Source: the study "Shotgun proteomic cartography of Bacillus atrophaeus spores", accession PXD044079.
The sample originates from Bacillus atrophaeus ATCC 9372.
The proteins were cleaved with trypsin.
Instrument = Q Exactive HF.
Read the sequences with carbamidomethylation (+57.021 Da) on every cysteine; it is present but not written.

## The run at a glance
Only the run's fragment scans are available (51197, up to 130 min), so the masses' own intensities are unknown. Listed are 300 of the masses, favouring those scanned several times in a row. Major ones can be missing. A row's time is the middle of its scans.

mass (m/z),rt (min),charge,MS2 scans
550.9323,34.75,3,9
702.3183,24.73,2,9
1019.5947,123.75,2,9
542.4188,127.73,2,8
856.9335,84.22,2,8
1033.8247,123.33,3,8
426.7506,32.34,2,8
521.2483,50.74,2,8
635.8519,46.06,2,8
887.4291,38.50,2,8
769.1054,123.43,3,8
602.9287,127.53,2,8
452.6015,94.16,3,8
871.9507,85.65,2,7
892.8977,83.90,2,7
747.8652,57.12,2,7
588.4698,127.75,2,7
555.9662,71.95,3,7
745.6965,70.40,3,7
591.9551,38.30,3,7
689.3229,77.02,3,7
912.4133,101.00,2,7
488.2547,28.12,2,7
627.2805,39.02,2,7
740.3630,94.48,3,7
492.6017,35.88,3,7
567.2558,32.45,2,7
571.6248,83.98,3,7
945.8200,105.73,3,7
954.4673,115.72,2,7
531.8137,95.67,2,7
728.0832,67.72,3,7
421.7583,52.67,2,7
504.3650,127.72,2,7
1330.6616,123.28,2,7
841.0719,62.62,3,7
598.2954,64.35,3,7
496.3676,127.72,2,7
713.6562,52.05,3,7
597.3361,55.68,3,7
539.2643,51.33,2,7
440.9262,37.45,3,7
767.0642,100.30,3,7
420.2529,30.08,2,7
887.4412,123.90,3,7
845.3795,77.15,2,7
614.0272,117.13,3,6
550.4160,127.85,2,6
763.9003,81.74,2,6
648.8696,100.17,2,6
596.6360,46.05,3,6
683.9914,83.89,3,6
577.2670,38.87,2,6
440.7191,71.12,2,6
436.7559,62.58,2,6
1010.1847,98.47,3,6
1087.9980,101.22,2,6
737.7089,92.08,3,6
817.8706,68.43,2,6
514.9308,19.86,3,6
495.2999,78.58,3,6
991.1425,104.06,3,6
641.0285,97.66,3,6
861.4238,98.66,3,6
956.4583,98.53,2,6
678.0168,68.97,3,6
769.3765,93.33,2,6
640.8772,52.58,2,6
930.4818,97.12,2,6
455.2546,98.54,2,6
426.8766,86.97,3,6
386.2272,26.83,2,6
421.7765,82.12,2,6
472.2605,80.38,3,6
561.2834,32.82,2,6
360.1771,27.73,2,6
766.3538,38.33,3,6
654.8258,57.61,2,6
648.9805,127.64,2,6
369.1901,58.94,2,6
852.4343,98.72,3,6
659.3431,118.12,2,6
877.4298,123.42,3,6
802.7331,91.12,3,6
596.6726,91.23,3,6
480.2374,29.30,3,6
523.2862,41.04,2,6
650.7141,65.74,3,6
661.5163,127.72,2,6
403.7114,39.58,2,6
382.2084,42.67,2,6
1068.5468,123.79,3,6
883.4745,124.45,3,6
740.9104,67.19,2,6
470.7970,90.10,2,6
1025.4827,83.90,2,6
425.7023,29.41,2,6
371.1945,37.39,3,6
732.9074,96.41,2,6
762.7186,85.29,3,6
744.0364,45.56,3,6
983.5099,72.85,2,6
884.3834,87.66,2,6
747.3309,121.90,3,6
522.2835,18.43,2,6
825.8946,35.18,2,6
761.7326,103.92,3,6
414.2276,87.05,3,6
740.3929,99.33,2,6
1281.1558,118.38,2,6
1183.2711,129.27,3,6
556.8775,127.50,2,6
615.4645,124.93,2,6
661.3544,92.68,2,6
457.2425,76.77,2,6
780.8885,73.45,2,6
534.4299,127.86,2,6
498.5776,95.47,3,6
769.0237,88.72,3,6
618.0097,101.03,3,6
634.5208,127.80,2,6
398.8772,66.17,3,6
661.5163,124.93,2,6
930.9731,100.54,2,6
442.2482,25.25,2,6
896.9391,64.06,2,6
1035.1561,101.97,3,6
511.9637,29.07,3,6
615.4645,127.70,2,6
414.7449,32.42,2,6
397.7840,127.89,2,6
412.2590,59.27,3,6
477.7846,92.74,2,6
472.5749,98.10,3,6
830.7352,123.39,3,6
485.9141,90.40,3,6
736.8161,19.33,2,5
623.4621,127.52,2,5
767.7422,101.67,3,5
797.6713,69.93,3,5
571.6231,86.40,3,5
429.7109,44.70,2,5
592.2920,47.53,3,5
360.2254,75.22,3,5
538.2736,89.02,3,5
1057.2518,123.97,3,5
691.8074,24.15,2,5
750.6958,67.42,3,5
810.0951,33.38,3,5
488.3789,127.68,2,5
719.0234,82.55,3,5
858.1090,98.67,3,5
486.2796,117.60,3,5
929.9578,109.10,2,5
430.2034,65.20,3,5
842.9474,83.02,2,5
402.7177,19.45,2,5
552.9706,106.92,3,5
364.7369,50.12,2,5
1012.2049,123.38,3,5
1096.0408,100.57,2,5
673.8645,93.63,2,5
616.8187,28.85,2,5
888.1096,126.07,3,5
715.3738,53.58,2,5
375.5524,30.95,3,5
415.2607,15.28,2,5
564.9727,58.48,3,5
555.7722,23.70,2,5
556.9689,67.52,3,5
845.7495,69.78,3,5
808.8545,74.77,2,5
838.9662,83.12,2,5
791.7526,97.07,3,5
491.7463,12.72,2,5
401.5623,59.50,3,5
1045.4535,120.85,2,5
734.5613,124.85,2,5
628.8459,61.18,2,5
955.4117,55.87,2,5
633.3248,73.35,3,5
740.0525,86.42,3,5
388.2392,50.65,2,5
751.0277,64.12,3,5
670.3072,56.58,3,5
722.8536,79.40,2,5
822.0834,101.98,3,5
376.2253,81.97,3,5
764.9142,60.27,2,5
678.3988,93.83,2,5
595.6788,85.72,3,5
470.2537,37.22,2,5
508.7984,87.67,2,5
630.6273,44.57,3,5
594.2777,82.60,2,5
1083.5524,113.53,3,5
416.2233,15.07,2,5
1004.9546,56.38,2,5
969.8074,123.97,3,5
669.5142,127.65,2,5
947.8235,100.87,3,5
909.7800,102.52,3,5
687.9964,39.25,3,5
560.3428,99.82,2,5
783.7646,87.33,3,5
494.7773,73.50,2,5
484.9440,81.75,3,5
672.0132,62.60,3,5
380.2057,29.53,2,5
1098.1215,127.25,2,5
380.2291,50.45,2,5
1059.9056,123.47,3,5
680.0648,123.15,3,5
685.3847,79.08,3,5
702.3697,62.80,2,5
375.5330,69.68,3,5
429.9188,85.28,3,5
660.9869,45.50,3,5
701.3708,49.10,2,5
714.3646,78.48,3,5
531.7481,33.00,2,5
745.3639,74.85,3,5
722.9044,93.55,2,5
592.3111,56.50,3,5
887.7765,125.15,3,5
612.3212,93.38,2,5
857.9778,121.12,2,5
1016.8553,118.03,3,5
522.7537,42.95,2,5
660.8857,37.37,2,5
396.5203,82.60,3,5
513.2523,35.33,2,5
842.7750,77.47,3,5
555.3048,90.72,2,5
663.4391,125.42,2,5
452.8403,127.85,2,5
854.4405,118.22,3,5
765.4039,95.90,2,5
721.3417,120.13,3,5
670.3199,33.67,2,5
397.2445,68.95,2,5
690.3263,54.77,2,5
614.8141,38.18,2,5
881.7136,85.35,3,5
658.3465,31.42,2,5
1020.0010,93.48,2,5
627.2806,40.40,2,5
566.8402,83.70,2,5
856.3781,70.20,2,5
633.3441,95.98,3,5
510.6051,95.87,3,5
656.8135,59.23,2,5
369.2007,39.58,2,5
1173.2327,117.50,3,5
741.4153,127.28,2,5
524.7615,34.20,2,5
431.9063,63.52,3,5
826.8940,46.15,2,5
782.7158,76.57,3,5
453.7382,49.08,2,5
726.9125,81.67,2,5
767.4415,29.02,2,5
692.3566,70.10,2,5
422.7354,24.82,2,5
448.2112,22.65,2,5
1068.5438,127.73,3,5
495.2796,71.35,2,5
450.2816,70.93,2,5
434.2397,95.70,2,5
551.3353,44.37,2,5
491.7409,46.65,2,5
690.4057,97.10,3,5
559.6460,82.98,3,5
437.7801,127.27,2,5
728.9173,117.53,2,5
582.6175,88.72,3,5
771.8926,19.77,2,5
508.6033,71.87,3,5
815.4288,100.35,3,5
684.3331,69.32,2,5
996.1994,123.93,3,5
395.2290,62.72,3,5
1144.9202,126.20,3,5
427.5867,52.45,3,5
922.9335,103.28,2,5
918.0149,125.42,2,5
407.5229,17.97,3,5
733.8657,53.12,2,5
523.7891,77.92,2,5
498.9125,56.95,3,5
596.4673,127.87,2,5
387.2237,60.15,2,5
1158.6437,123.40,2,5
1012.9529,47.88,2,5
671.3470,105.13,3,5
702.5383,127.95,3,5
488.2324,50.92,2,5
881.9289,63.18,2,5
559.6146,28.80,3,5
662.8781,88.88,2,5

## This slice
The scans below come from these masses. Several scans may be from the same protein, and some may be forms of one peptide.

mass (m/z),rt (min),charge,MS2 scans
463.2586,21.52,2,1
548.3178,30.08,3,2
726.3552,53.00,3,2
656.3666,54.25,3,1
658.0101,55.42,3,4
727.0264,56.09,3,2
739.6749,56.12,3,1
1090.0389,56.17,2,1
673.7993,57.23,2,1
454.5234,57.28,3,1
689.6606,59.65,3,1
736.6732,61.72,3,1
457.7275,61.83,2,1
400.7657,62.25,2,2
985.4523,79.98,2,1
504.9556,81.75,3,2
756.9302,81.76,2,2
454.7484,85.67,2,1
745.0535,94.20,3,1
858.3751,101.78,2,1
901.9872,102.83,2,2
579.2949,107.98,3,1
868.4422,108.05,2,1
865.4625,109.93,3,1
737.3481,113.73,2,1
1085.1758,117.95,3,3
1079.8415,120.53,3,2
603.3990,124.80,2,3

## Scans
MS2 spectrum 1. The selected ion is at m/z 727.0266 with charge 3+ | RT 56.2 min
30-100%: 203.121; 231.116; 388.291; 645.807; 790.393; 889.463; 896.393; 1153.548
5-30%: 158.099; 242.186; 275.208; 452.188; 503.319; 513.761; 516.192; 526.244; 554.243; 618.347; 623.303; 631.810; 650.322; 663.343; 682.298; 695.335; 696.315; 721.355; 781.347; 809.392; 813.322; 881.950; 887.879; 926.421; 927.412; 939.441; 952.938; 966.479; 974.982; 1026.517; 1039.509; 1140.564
Hits:
  MVADHQMLLNHVGDDDLKK (prob. 99%)
From: DUF3231 family protein (BATR1942_00400, A0ABN3Z5Q1)
Annotated peaks: 203.121 [a2], 231.116 [b2], 242.186 [int. LK], 275.208 [y2], 388.291 [y3], 452.188 [int. ADHQ], 503.319 [y4], 513.761 [y9²⁺], 526.244 [a5], 554.243 [b5], 618.347 [y5], 645.807 [b11²⁺], 650.322 [y17³⁺], 682.298 [b6], 695.335 [b12²⁺], 721.355 [p-NH3³⁺], 790.393 [y7], 881.950 [y15²⁺], 887.879 [b16-NH3²⁺], 889.463 [y8], 896.393 [b16²⁺], 926.421 [b8], 952.938 [b17²⁺], 974.982 [y17²⁺], 1026.517 [y9], 1039.509 [b9], 1140.564 [y10], 1153.548 [b10]

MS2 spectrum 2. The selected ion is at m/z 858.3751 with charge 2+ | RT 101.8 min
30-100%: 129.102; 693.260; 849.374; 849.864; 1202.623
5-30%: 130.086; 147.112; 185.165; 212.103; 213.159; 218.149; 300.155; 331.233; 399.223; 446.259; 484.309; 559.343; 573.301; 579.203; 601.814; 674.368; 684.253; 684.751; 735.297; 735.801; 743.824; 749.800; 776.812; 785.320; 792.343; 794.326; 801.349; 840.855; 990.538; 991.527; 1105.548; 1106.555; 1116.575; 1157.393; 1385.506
Hits: none found

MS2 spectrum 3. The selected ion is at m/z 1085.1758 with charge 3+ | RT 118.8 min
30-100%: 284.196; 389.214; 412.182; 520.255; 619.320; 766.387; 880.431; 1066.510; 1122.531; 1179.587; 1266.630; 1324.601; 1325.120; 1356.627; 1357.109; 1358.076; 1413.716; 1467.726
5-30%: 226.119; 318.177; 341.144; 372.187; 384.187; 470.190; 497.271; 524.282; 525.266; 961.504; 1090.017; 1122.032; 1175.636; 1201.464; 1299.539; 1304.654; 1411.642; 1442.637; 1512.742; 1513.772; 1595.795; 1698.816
Hits:
  GILSGNPQDEPM(+15.99)HYGEVFSLWNFVMAGNK (prob. 99%)
From: DUF3231 family protein (BATR1942_00400, A0ABN3Z5Q1)
Annotated peaks: 226.119 [int. PQ], 284.196 [b3], 318.177 [y3], 341.144 [int. PQD], 372.187 [y4-NH3], 389.214 [y4], 470.190 [int. PQDE], 520.255 [y5], 524.282 [b6-H2O], 525.266 [b6-NH3], 619.320 [y6], 766.387 [y7], 880.431 [y8], 1066.510 [y9], 1090.017 [y19-CH4SO²⁺], 1122.032 [y19²⁺], 1122.531 [y19²⁺ iso1], 1179.587 [y10], 1266.630 [y11], 1356.627 [y23²⁺], 1413.716 [y12], 1512.742 [y13], 1698.816 [y15]

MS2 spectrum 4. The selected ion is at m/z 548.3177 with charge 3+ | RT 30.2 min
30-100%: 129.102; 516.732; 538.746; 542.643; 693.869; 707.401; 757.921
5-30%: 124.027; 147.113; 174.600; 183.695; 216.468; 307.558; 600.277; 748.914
Hits:
  KTFESIGRPLPNRK (prob. 60%)
From: Dihydrofolate reductase (BATR1942_08755, A0ABN3ZBY4), if the peptide is right
Annotated peaks: 129.102 [y1-H2O], 147.113 [y1], 542.643 [p-NH3³⁺], 707.401 [y12²⁺], 748.914 [b13²⁺], 757.921 [y13²⁺]

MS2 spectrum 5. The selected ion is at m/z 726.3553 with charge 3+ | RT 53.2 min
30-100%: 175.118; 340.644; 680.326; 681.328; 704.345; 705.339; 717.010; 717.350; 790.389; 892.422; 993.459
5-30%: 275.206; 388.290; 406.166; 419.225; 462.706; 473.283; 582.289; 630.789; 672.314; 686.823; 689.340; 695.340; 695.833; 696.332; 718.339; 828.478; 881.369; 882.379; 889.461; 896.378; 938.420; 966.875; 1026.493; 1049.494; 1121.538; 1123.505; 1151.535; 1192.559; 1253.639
Hits:
  M(+15.99)VAD(-18.01)HQMLLNHVGDDDLKK (prob. 25%)
  MVAD(-18.01)HQM(+15.99)LLNHVGDDDLKK (prob. 15%)
From: DUF3231 family protein (BATR1942_00400, A0ABN3Z5Q1), if the peptide is right
Annotated peaks, taking the likeliest candidate: 275.206 [y2], 340.644 [b6²⁺], 388.290 [y3], 406.166 [b7²⁺], 462.706 [b8²⁺], 790.389 [y7], 889.461 [y8], 1151.535 [b10], 1253.639 [y11]

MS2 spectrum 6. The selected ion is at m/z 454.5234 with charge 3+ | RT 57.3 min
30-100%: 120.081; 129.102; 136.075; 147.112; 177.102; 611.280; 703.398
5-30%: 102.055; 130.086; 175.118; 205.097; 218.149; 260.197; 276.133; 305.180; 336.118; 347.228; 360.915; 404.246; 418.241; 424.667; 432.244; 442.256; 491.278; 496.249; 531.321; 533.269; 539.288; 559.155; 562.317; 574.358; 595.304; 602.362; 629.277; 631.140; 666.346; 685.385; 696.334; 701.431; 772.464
Hits:
  FQDADVAASVSAK and an iron(III) ion in place of three protons (+52.911 Da), position not fixed by the fragments (prob. 90%)
From: DUF3231 family protein (BATR1942_00400, A0ABN3Z5Q1)
Annotated peaks: 120.081 [Imm-F], 129.102 [y1-H2O], 130.086 [y1-NH3], 147.112 [y1], 218.149 [y2], 276.133 [b2], 305.180 [y3], 404.246 [y4], 491.278 [y5], 562.317 [y6]

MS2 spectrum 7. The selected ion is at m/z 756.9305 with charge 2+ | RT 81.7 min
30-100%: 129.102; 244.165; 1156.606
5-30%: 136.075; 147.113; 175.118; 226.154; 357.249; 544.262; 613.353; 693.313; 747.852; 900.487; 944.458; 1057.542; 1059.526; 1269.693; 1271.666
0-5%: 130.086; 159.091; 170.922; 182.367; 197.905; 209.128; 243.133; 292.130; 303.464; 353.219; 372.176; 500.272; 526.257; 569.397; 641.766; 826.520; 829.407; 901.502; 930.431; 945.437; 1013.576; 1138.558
Hits:
  KLEEISEDIVIPK (prob. 99%)
From: Hydrolase (BATR1942_17785, A0ABM5M2R7)
Annotated peaks: 129.102 [y1-H2O], 130.086 [y1-NH3], 147.113 [y1], 226.154 [y2-H2O], 243.133 [int. LE], 244.165 [y2], 353.219 [b3-H2O], 357.249 [y3], 372.176 [int. LEE], 500.272 [b4], 569.397 [y5], 613.353 [b5], 900.487 [y8], 944.458 [b8], 1013.576 [y9], 1057.542 [b9], 1156.606 [b10], 1269.693 [b11], 1271.666 [y11]

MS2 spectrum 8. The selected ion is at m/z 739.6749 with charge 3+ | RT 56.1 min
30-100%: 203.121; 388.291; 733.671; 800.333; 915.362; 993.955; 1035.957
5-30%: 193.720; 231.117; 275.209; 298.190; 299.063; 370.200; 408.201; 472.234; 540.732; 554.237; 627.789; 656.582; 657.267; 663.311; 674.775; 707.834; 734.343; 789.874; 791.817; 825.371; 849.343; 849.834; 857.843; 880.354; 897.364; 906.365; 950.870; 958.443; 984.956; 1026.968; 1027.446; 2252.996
Hits:
  MVADHQMLLNHVGDDDLKK, carrying a calcium ion in place of two protons (+37.947 Da) at an undetermined site (prob. 40%)
From: DUF3231 family protein (BATR1942_00400, A0ABN3Z5Q1), if the peptide is right
Annotated peaks: 203.121 [a2], 231.117 [b2], 275.209 [y2], 388.291 [y3], 408.201 [int. NHVG], 554.237 [b5], 733.671 [p-H2O³⁺], 791.817 [b14-NH3²⁺], 800.333 [b14²⁺], 849.343 [b15-NH3²⁺], 857.843 [b15²⁺], 906.365 [b16-H2O²⁺], 915.362 [b16²⁺], 958.443 [y16²⁺], 984.956 [y17-H2O²⁺], 993.955 [y17²⁺], 1026.968 [b18-H2O²⁺], 1027.446 [b18-NH3²⁺], 1035.957 [b18²⁺]

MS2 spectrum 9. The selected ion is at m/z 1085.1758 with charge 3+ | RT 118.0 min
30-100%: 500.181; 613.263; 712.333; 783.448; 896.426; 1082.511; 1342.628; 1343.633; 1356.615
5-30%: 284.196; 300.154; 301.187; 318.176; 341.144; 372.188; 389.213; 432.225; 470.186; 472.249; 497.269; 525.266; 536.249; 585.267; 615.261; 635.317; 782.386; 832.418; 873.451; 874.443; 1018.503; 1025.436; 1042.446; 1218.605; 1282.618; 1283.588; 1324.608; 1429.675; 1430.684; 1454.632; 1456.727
Same precursor as scan 3. A modification may sit on another residue here, which would move the fragments between the two sites. The peaks in common include that scan's b3, y3, y4 and y23²⁺.
Hits:
  GILSGNPQDEPMHYGEVFSLWNFVM(+15.99)AGNK (prob. 90%)
From: DUF3231 family protein (BATR1942_00400, A0ABN3Z5Q1)
Annotated peaks: 284.196 [b3], 318.176 [y3], 341.144 [int. PQD], 372.188 [y4-NH3], 389.213 [y4], 470.186 [int. PQDE], 472.249 [y5-CH4SO], 525.266 [b6-NH3], 536.249 [y5], 635.317 [y6], 782.386 [y7], 896.426 [y8], 1018.503 [y9-CH4SO], 1082.511 [y9], 1282.618 [y11], 1324.608 [y23-CH4SO²⁺], 1356.615 [y23²⁺]

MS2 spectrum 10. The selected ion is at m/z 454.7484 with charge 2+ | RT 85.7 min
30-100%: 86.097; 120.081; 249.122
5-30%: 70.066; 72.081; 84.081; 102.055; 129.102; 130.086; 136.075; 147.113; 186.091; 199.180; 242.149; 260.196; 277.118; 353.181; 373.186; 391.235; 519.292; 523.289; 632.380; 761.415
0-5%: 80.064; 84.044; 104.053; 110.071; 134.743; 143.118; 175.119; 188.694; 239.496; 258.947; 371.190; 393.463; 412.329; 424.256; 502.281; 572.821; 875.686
Hits:
  FEIQMLK (prob. 99%)
From: Probable endonuclease 4 (nfo, A0ABM5LYV3)
Annotated peaks: 84.044 [Imm-E-H2O], 84.081 [Imm-K-NH3], 86.097 [Imm-L/I], 102.055 [Imm-E], 104.053 [Imm-M], 120.081 [Imm-F], 129.102 [y1-H2O], 130.086 [y1-NH3], 147.113 [y1], 242.149 [int. IQ], 249.122 [a2], 260.196 [y2], 277.118 [b2], 353.181 [int. EIQ-H2O], 371.190 [int. EIQ], 373.186 [int. IQM], 391.235 [y3], 519.292 [y4], 632.380 [y5], 761.415 [y6]

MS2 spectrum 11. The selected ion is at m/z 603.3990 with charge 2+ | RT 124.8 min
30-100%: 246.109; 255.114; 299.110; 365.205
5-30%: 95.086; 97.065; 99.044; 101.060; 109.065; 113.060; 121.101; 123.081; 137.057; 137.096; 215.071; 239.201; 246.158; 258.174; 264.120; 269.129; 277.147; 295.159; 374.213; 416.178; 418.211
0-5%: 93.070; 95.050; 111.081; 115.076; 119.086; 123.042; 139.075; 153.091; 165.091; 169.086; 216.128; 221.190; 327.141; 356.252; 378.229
Hits: unidentified

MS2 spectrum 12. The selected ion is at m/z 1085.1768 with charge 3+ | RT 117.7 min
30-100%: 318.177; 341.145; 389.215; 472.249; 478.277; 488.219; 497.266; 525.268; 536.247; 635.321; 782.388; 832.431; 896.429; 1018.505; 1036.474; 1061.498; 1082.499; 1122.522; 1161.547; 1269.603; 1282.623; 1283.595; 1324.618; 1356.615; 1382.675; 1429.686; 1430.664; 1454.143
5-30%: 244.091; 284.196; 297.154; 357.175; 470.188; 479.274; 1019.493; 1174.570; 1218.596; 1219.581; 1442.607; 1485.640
Same precursor as scan 3. A modification may sit on another residue here, which would move the fragments between the two sites. The peaks in common include scan 3's b3, y3, y4 and y23²⁺.
Hits:
  GILSGNPQDEPMHYGEVFSLWNFVM(+15.99)AGNK (prob. 90%)
From: DUF3231 family protein (BATR1942_00400, A0ABN3Z5Q1)
Annotated peaks: 284.196 [b3], 318.177 [y3], 341.145 [int. PQD], 389.215 [y4], 470.188 [int. PQDE], 472.249 [y5-CH4SO], 525.268 [b6-NH3], 536.247 [y5], 635.321 [y6], 782.388 [y7], 832.431 [y8-CH4SO], 896.429 [y8], 1018.505 [y9-CH4SO], 1082.499 [y9], 1282.623 [y11], 1324.618 [y23-CH4SO²⁺], 1356.615 [y23²⁺], 1429.686 [y12], 1485.640 [y26²⁺]

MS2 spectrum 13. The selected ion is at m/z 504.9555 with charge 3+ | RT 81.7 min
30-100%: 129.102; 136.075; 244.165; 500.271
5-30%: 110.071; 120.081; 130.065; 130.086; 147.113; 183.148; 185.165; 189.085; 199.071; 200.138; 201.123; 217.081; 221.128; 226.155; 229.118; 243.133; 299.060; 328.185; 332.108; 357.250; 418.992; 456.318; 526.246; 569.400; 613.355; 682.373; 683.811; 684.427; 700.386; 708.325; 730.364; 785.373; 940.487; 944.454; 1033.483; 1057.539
Same neutral mass as scan 7, at another charge and at about the same time. Shared peaks include that scan's b4, b5, b8, b9, y1, y2, y3 and y5.
Hits:
  KLEEISEDIVIPK (prob. 99%)
From: Hydrolase (BATR1942_17785, A0ABM5M2R7)
Annotated peaks: 129.102 [y1-H2O], 130.086 [y1-NH3], 147.113 [y1], 189.085 [int. SE-CO], 199.071 [int. SE-H2O], 201.123 [int. IS], 217.081 [int. SE], 226.155 [y2-H2O], 229.118 [int. DI], 243.133 [int. LE], 244.165 [y2], 328.185 [int. DIV], 332.108 [int. SED], 357.250 [y3], 456.318 [y4], 500.271 [b4], 569.400 [y5], 613.355 [b5], 682.373 [b6-H2O], 684.427 [y6], 700.386 [b6], 944.454 [b8], 1057.539 [b9]

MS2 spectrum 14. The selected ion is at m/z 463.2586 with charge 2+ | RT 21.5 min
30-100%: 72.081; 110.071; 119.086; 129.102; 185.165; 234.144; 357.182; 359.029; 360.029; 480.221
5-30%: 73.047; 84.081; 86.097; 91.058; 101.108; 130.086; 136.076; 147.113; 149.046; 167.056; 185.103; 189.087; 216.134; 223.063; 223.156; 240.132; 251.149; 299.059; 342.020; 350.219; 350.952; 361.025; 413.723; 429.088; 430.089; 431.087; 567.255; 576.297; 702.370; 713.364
Hits:
  VLHINDSK (prob. 99%)
From: Probable endonuclease 4 (nfo, A0ABM5LYV3)
Annotated peaks: 72.081 [Imm-V], 84.081 [Imm-K-NH3], 86.097 [Imm-L/I], 101.108 [Imm-K], 110.071 [Imm-H], 129.102 [y1-H2O], 130.086 [y1-NH3], 147.113 [y1], 185.165 [a2], 216.134 [y2-H2O], 223.156 [int. LH-CO], 234.144 [y2], 251.149 [int. LH], 350.219 [b3], 357.182 [y6²⁺], 413.723 [y7²⁺], 480.221 [int. HIND], 576.297 [y5]

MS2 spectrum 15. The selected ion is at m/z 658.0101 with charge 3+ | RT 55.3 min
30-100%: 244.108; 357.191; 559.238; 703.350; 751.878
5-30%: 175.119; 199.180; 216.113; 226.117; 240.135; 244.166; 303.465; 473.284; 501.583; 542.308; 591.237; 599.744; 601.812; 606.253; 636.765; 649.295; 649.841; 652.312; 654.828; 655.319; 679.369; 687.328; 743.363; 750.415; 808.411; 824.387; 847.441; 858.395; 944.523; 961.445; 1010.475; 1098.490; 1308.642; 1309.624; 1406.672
Hits:
  GWLIPPPLHHHKPQEGE (prob. 99%)
From: DUF3231 family protein (BATR1942_00400, A0ABN3Z5Q1)
Annotated peaks: 216.113 [a2], 226.117 [int. PQ], 244.108 [b2], 357.191 [b3], 542.308 [int. PPPLH], 559.238 [y5], 654.828 [y11²⁺], 679.369 [int. PPPLHH], 687.328 [y6], 703.350 [y12²⁺], 743.363 [y13-NH3²⁺], 750.415 [int. PLHHHK], 751.878 [y13²⁺], 808.411 [y14²⁺], 824.387 [y7], 961.445 [y8], 1308.642 [y11]

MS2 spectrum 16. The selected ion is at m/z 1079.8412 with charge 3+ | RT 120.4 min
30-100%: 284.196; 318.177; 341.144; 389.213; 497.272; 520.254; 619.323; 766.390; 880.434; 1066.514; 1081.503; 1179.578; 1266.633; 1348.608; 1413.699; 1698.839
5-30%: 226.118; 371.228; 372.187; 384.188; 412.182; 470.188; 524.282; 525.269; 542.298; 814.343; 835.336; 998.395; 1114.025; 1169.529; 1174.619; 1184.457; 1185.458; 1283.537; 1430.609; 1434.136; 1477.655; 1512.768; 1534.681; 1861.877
Compared with scan 3, this peptide measures about 16.00 Da lighter. Shared peaks include that scan's y6, y7, y8, y9, y11, y12, y13 and y15. Moved by the same mass, divided by the ion's charge: that scan's y19²⁺ to 1114.025, y23²⁺ to 1348.608.
Hits:
  GILSGNPQDEPMHYGEVFSLWNFVMAGNK (prob. 99%)
From: DUF3231 family protein (BATR1942_00400, A0ABN3Z5Q1)
Annotated peaks: 226.118 [int. PQ], 284.196 [b3], 318.177 [y3], 341.144 [int. PQD], 371.228 [b4], 372.187 [y4-NH3], 389.213 [y4], 470.188 [int. PQDE], 520.254 [y5], 524.282 [b6-H2O], 525.269 [b6-NH3], 542.298 [b6], 619.323 [y6], 766.390 [y7], 880.434 [y8], 1066.514 [y9], 1114.025 [y19²⁺], 1169.529 [y20-H2O²⁺], 1266.633 [y11], 1348.608 [y23²⁺], 1413.699 [y12], 1434.136 [y25²⁺], 1477.655 [y26²⁺], 1512.768 [y13], 1698.839 [y15], 1861.877 [y16]

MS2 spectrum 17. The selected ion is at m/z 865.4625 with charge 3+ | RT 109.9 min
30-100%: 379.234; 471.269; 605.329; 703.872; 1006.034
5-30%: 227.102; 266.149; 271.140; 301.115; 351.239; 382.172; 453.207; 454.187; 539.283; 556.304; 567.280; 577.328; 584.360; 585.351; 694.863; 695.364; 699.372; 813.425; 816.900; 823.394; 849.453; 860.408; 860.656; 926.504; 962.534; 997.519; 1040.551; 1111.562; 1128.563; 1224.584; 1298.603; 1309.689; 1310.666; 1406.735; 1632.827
Hits:
  ENGVALPPALPEPPTANLNDIPAGAR (prob. 90%)
From: DUF3231 family protein (BATR1942_00400, A0ABN3Z5Q1)
Annotated peaks: 227.102 [int. PE], 266.149 [int. PPA], 271.140 [int. NGV], 301.115 [b3], 379.234 [int. ALPP], 382.172 [b4-H2O], 453.207 [b5-H2O], 454.187 [b5-NH3], 471.269 [y5], 556.304 [y11²⁺], 567.280 [b6-NH3], 584.360 [y6], 605.329 [int. PPALPE], 694.863 [y14-H2O²⁺], 695.364 [y14-NH3²⁺], 699.372 [y7], 703.872 [y14²⁺], 813.425 [y8], 849.453 [b9], 926.504 [y9], 962.534 [b10], 997.519 [y20-NH3²⁺], 1006.034 [y20²⁺], 1040.551 [y10], 1309.689 [y13], 1406.735 [y14], 1632.827 [y16]

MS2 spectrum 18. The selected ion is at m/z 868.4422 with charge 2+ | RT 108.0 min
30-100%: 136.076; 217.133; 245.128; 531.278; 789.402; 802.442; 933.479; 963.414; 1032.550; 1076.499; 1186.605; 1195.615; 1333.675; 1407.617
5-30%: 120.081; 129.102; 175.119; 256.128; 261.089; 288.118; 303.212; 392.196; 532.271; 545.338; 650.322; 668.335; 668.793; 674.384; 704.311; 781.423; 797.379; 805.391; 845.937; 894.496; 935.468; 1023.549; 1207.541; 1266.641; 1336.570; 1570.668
Hits:
  SAPFFYEILHPEASK (prob. 99%)
From: Hydrolase (BATR1942_17785, A0ABM5M2R7)
Annotated peaks: 120.081 [Imm-F], 129.102 [y1-H2O], 136.076 [Imm-Y], 256.128 [b3], 288.118 [int. EAS], 392.196 [int. PFF], 531.278 [y5], 650.322 [y6-H2O], 668.335 [y6], 781.423 [y7], 789.402 [y13²⁺], 894.496 [y8], 1023.549 [y9], 1186.605 [y10], 1333.675 [y11]

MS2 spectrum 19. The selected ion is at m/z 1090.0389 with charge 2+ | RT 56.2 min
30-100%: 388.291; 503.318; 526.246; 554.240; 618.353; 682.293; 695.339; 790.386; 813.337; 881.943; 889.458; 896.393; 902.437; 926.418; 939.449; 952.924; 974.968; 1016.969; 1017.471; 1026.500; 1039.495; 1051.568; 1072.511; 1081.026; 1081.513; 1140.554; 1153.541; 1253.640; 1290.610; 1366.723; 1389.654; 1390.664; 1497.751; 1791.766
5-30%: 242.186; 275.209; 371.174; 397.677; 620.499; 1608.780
Same neutral mass as scan 1, at another charge and at about the same time. Shared peaks include that scan's y4, y5, y7, y8, y9, y10, y15²⁺ and y17²⁺.
Hits:
  MVADHQMLLNHVGDDDLKK (prob. 99%)
From: DUF3231 family protein (BATR1942_00400, A0ABN3Z5Q1)
Annotated peaks: 242.186 [int. LK], 275.209 [y2], 388.291 [y3], 503.318 [y4], 554.240 [b5], 618.353 [y5], 682.293 [b6], 695.339 [b12²⁺], 790.386 [y7], 813.337 [b7], 881.943 [y15²⁺], 889.458 [y8], 896.393 [b16²⁺], 926.418 [b8], 939.449 [y16²⁺], 952.924 [b17²⁺], 974.968 [y17²⁺], 1016.969 [b18²⁺], 1017.471 [b18²⁺ iso1], 1026.500 [y9], 1039.495 [b9], 1081.026 [p-H2O²⁺], 1081.513 [p-NH3²⁺], 1140.554 [y10], 1153.541 [b10], 1253.640 [y11], 1290.610 [b11], 1366.723 [y12], 1389.654 [b12], 1390.664 [b12 iso1], 1497.751 [y13], 1608.780 [y14-NH3], 1791.766 [b16]

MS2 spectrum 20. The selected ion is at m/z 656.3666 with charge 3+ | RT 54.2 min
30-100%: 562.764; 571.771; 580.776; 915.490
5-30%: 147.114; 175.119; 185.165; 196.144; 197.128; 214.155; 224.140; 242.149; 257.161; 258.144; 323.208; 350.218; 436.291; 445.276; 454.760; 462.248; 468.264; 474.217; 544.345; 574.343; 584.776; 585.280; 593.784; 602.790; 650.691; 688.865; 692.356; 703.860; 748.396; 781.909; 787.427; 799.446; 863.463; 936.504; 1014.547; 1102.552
Hits:
  QIVLHPGAHVGAGADVGIQK (prob. 90%)
From: Probable endonuclease 4 (nfo, A0ABM5LYV3)
Annotated peaks: 147.114 [y1], 214.155 [a2], 224.140 [b2-H2O], 242.149 [b2], 257.161 [y2-H2O], 258.144 [y2-NH3], 323.208 [b3-H2O], 350.218 [int. VLH], 436.291 [b4-H2O], 445.276 [y4], 462.248 [int. PGAHV], 468.264 [b9-H2O²⁺], 544.345 [y5], 574.343 [b5-NH3], 650.691 [p-NH3³⁺], 688.865 [y15²⁺], 703.860 [b15-NH3²⁺], 748.396 [y16-H2O²⁺], 781.909 [b17-NH3²⁺], 787.427 [y8], 799.446 [b8-NH3], 863.463 [y18²⁺], 915.490 [y10], 936.504 [b9-NH3], 1014.547 [y11]

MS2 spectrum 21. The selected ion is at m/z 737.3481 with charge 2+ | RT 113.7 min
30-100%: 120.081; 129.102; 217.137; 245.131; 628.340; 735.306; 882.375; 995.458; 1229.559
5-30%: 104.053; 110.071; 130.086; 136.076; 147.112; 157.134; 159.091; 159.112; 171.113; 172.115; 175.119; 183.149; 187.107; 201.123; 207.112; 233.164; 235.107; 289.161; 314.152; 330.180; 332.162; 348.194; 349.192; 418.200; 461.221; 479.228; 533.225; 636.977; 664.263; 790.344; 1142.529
Hits:
  MISFIFAMDENR (prob. 99%)
From: Dihydrofolate reductase (BATR1942_08755, A0ABN3ZBY4)
Annotated peaks: 104.053 [Imm-M], 120.081 [Imm-F], 175.119 [y1], 201.123 [int. IS], 207.112 [int. SF-CO], 217.137 [a2], 235.107 [int. SF], 245.131 [b2], 289.161 [y2], 314.152 [b3-H2O], 332.162 [b3], 418.200 [y3], 461.221 [b4-H2O], 479.228 [b4], 533.225 [y4], 664.263 [y5], 735.306 [y6], 882.375 [y7], 995.458 [y8], 1142.529 [y9], 1229.559 [y10]

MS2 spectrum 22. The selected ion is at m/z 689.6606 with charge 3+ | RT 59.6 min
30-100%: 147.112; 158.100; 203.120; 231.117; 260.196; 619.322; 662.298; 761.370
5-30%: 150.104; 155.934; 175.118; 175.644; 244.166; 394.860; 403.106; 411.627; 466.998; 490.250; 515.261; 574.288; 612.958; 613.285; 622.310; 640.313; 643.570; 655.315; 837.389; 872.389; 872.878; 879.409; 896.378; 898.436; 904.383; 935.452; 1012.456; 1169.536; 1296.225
Hits:
  MVADHQM(+15.99)LLNHVGDDDLK (prob. 85%)
From: DUF3231 family protein (BATR1942_00400, A0ABN3Z5Q1)
Annotated peaks: 147.112 [y1], 203.120 [a2], 231.117 [b2], 260.196 [y2], 403.106 [int. GDDD], 490.250 [y4], 612.958 [y16³⁺], 662.298 [y6], 761.370 [y7], 898.436 [y8], 904.383 [b16²⁺], 1012.456 [y9], 1169.536 [b10]

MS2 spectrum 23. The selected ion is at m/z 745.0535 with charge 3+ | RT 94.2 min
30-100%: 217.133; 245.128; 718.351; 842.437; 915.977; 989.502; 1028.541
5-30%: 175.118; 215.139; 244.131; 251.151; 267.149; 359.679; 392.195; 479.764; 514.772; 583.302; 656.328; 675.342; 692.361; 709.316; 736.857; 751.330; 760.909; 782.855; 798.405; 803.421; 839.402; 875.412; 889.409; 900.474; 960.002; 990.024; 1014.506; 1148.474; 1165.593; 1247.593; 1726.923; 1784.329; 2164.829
Hits:
  SAPFFYEILHPEASKGNAVR (prob. 90%)
From: Hydrolase (BATR1942_17785, A0ABM5M2R7)
Annotated peaks: 175.118 [y1], 392.195 [int. PFF], 514.772 [y10²⁺], 583.302 [y11²⁺], 692.361 [y18³⁺], 760.909 [y14²⁺], 842.437 [y15²⁺], 915.977 [y16²⁺], 989.502 [y17²⁺], 1028.541 [y10], 1165.593 [y11]

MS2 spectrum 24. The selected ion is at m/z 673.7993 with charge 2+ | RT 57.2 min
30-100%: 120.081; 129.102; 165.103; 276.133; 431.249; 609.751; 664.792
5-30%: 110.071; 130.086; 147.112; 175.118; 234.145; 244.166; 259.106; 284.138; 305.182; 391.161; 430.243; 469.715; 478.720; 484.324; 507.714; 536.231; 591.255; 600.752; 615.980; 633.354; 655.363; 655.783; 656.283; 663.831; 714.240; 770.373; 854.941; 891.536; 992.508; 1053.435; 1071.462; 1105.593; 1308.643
Hits:
  FQDADVAASVSAK, carrying a calcium ion in place of two protons (+37.947 Da) at an undetermined site (prob. 40%)
From: DUF3231 family protein (BATR1942_00400, A0ABN3Z5Q1), if the peptide is right
Annotated peaks: 120.081 [Imm-F], 129.102 [y1-H2O], 130.086 [y1-NH3], 147.112 [y1], 259.106 [b2-NH3], 276.133 [b2], 305.182 [y3], 391.161 [b3], 469.715 [y10-H2O²⁺], 478.720 [y10²⁺], 536.231 [y11²⁺], 591.255 [y12-H2O²⁺], 633.354 [y7], 664.792 [p-H2O²⁺], 714.240 [b6], 1071.462 [y11]

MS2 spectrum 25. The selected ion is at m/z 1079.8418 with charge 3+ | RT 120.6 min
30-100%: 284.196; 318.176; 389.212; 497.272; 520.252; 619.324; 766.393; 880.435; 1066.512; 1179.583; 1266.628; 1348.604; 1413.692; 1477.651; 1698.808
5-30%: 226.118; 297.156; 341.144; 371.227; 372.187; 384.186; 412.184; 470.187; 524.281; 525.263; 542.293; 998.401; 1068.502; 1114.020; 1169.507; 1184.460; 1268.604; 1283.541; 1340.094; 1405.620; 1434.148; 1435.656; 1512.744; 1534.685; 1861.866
The same precursor as scan 16 and at about the same time. Shared peaks include scan 16's y12, y13, y15, y16, y19²⁺, y23²⁺, y25²⁺ and y26²⁺.
Hits:
  GILSGNPQDEPMHYGEVFSLWNFVMAGNK (prob. 99%)
From: DUF3231 family protein (BATR1942_00400, A0ABN3Z5Q1)
Annotated peaks: 226.118 [int. PQ], 284.196 [b3], 318.176 [y3], 341.144 [int. PQD], 371.227 [b4], 372.187 [y4-NH3], 389.212 [y4], 470.187 [int. PQDE], 520.252 [y5], 524.281 [b6-H2O], 525.263 [b6-NH3], 542.293 [b6], 619.324 [y6], 766.393 [y7], 880.435 [y8], 1066.512 [y9], 1114.020 [y19²⁺], 1179.583 [y10], 1266.628 [y11], 1340.094 [y23-NH3²⁺], 1348.604 [y23²⁺], 1405.620 [y24²⁺], 1413.692 [y12], 1434.148 [y25²⁺], 1477.651 [y26²⁺], 1512.744 [y13], 1698.808 [y15], 1861.866 [y16]

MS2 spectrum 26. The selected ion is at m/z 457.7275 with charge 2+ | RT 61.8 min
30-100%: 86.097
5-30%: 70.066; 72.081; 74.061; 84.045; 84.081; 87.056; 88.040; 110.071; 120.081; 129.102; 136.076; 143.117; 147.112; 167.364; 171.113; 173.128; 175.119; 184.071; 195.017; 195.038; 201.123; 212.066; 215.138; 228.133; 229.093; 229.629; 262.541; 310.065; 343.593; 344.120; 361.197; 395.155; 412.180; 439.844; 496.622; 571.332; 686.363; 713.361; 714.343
Hits:
  NNDLPWR (prob. 98%)
From: Dihydrofolate reductase (BATR1942_08755, A0ABN3ZBY4)
Annotated peaks: 70.066 [Imm-P], 86.097 [Imm-L/I], 87.056 [a1], 88.040 [Imm-D], 175.119 [y1], 212.066 [b2-NH3], 229.093 [b2], 344.120 [b3], 361.197 [y2], 571.332 [y4], 686.363 [y5]

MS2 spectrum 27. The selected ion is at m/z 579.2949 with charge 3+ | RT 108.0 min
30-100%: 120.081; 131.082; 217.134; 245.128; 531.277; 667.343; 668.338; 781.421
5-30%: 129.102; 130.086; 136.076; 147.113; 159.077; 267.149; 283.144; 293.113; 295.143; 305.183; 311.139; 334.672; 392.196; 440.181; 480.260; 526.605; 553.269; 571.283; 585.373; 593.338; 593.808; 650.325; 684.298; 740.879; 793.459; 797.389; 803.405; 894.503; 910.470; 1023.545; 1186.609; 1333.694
Same neutral mass as scan 18, in a different charge state and at about the same time. Shared peaks include that scan's y5, y6, y7, y8, y9 and y10.
Hits:
  SAPFFYEILHPEASK (prob. 99%)
From: Hydrolase (BATR1942_17785, A0ABM5M2R7)
Annotated peaks: 120.081 [Imm-F], 129.102 [y1-H2O], 130.086 [y1-NH3], 131.082 [a2], 136.076 [Imm-Y], 147.113 [y1], 159.077 [b2], 217.134 [int. PF-CO], 245.128 [int. PF], 267.149 [int. FF-CO], 283.144 [int. FY-CO], 293.113 [int. YE], 295.143 [int. FF], 305.183 [y3], 311.139 [int. FY], 334.672 [y6²⁺], 392.196 [int. PFF], 440.181 [int. FYE], 526.605 [y13³⁺], 531.277 [y5], 553.269 [int. FYEI], 593.808 [y10²⁺], 650.325 [y6-H2O], 667.343 [y11²⁺], 668.338 [y6], 740.879 [y12²⁺], 781.421 [y7], 797.389 [int. PFFYEI], 894.503 [y8], 1023.545 [y9], 1186.609 [y10]
Another precursor seems to contribute: GKQGAEQIESILASFR, 3+, precursor 578.64. Ions: 480.260 [y4], 571.283 [b6], 593.338 [y5], 793.459 [y7]

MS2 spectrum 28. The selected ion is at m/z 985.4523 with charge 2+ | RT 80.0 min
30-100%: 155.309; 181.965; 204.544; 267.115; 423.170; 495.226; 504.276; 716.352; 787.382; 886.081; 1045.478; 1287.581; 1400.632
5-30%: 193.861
Hits:
  MYQFLNQEEAPDSQAAK (prob. 90%)
From: Penicillin-binding endopeptidase X (BATR1942_06275, A0ABM5LWJ6)
Annotated peaks: 267.115 [a2], 423.170 [b3], 504.276 [y5], 716.352 [y7], 787.382 [y8], 1045.478 [y10], 1287.581 [y12]

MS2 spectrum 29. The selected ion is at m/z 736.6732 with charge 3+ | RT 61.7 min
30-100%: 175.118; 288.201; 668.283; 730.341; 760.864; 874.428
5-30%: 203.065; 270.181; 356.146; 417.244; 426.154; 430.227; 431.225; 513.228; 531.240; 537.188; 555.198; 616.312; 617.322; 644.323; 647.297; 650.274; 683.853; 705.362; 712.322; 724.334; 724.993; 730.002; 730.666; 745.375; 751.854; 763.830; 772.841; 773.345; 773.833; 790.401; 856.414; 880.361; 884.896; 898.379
Hits: no confident match

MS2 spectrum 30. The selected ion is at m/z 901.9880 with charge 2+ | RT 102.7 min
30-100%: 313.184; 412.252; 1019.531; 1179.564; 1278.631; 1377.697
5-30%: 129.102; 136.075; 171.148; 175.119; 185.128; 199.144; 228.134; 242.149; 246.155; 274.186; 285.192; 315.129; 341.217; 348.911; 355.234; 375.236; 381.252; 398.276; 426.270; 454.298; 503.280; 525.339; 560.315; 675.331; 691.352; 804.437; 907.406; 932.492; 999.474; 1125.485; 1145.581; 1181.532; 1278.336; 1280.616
Hits:
  IAAGLVVCSQIMGQSIR (prob. 98%)
From: DUF3231 family protein (BATR1942_00400, A0ABN3Z5Q1)
Annotated peaks: 171.148 [int. VV-CO], 175.119 [y1], 185.128 [b2], 199.144 [int. VV], 242.149 [int. QI], 285.192 [a4], 313.184 [b4], 341.217 [int. AGLV], 375.236 [y3], 398.276 [a5], 426.270 [b5], 525.339 [b6], 560.315 [y5], 691.352 [y6], 804.437 [y7], 932.492 [y8], 1019.531 [y9], 1179.564 [y10], 1278.631 [y11], 1377.697 [y12]

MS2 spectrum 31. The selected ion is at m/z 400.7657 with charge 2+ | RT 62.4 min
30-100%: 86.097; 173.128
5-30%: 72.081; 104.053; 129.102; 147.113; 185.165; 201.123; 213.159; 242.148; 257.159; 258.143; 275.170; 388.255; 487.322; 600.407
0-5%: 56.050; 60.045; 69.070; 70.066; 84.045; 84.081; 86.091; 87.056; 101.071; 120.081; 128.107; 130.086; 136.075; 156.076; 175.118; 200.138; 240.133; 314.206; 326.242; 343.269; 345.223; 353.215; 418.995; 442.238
Hits:
  SILVLQK (prob. 99%)
From: Nucleic acid methyltransferase (BATR1942_12475, A0ABM5LZT5)
Annotated peaks: 60.045 [a1], 72.081 [Imm-V], 84.045 [Imm-Q-NH3], 84.081 [Imm-K-NH3], 86.097 [Imm-L/I], 101.071 [Imm-Q], 129.102 [y1-H2O], 130.086 [y1-NH3], 147.113 [y1], 173.128 [a2], 185.165 [int. LV-CO], 201.123 [b2], 213.159 [int. LV], 242.148 [int. LQ], 257.159 [y2-H2O], 258.143 [y2-NH3], 275.170 [y2], 314.206 [b3], 326.242 [int. ILV], 388.255 [y3], 487.322 [y4], 600.407 [y5]

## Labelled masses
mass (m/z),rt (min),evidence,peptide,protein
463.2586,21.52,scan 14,VLHINDSK,nfo
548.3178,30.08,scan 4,KTFESIGRPLPNRK (uncertain),"Dihydrofolate reductase (A0ABN3ZBY4), if the peptide is right"
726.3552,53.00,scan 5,M(+15.99)VAD(-18.01)HQMLLNHVGDDDLKK (only a guess),"DUF3231 family protein (A0ABN3Z5Q1), if the peptide is right"
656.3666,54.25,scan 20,QIVLHPGAHVGAGADVGIQK,nfo
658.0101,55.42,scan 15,GWLIPPPLHHHKPQEGE,DUF3231 family protein (A0ABN3Z5Q1)
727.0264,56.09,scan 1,MVADHQMLLNHVGDDDLKK,DUF3231 family protein (A0ABN3Z5Q1)
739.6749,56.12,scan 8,"MVADHQMLLNHVGDDDLKK and a calcium ion in place of two protons (+37.947 Da), position not fixed by the fragments (only a guess)","DUF3231 family protein (A0ABN3Z5Q1), if the peptide is right"
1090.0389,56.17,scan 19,MVADHQMLLNHVGDDDLKK,DUF3231 family protein (A0ABN3Z5Q1)
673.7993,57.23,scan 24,FQDADVAASVSAK with a calcium ion in place of two protons (+37.947 Da); the site is not settled (only a guess),"DUF3231 family protein (A0ABN3Z5Q1), if the peptide is right"
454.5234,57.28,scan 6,FQDADVAASVSAK with an iron(III) ion in place of three protons (+52.911 Da); the site is not settled,DUF3231 family protein (A0ABN3Z5Q1)
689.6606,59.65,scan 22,MVADHQM(+15.99)LLNHVGDDDLK,DUF3231 family protein (A0ABN3Z5Q1)
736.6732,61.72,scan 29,no label,-
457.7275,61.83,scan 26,NNDLPWR,Dihydrofolate reductase (A0ABN3ZBY4)
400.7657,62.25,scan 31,SILVLQK,Nucleic acid methyltransferase (A0ABM5LZT5)
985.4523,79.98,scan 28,MYQFLNQEEAPDSQAAK,Penicillin-binding endopeptidase X (A0ABM5LWJ6)
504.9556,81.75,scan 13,KLEEISEDIVIPK,Hydrolase (A0ABM5M2R7)
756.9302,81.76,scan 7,KLEEISEDIVIPK,Hydrolase (A0ABM5M2R7)
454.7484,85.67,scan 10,FEIQMLK,nfo
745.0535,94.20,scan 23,SAPFFYEILHPEASKGNAVR,Hydrolase (A0ABM5M2R7)
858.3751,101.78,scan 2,no label,-
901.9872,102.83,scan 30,IAAGLVVCSQIMGQSIR,DUF3231 family protein (A0ABN3Z5Q1)
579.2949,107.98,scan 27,SAPFFYEILHPEASK,Hydrolase (A0ABM5M2R7)
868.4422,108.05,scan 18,SAPFFYEILHPEASK,Hydrolase (A0ABM5M2R7)
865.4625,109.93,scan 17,ENGVALPPALPEPPTANLNDIPAGAR,DUF3231 family protein (A0ABN3Z5Q1)
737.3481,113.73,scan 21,MISFIFAMDENR,Dihydrofolate reductase (A0ABN3ZBY4)
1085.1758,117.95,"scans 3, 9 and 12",GILSGNPQDEPM(+15.99)HYGEVFSLWNFVMAGNK,DUF3231 family protein (A0ABN3Z5Q1)
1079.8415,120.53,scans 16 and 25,GILSGNPQDEPMHYGEVFSLWNFVMAGNK,DUF3231 family protein (A0ABN3Z5Q1)
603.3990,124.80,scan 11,no label,-

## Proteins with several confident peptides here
- Scans 1, 3, 6, 9, 12, 15, 16, 17, 19, 22, 25 and 30: 7 peptides of DUF3231 family protein (BATR1942_00400, A0ABN3Z5Q1). These scans cover residues 2-49, 71-126 and 155-171 of its 171 residues. Scans 5, 8 and 24 may belong here too.
- Scans 7, 13, 18, 23 and 27: 3 peptides of Hydrolase (BATR1942_17785, A0ABM5M2R7). These scans cover residues 140-152 and 182-201 of its 270 residues.
- Scans 10, 14 and 20: 3 peptides of Probable endonuclease 4 (nfo, A0ABM5LYV3). These scans cover residues 106-125, 212-219 and 276-282 of its 297 residues.
- Scans 21 and 26: 2 peptides of Dihydrofolate reductase (BATR1942_08755, A0ABN3ZBY4). These scans cover residues 1-12 and 17-23 of its 168 residues. Scan 4 may belong here too.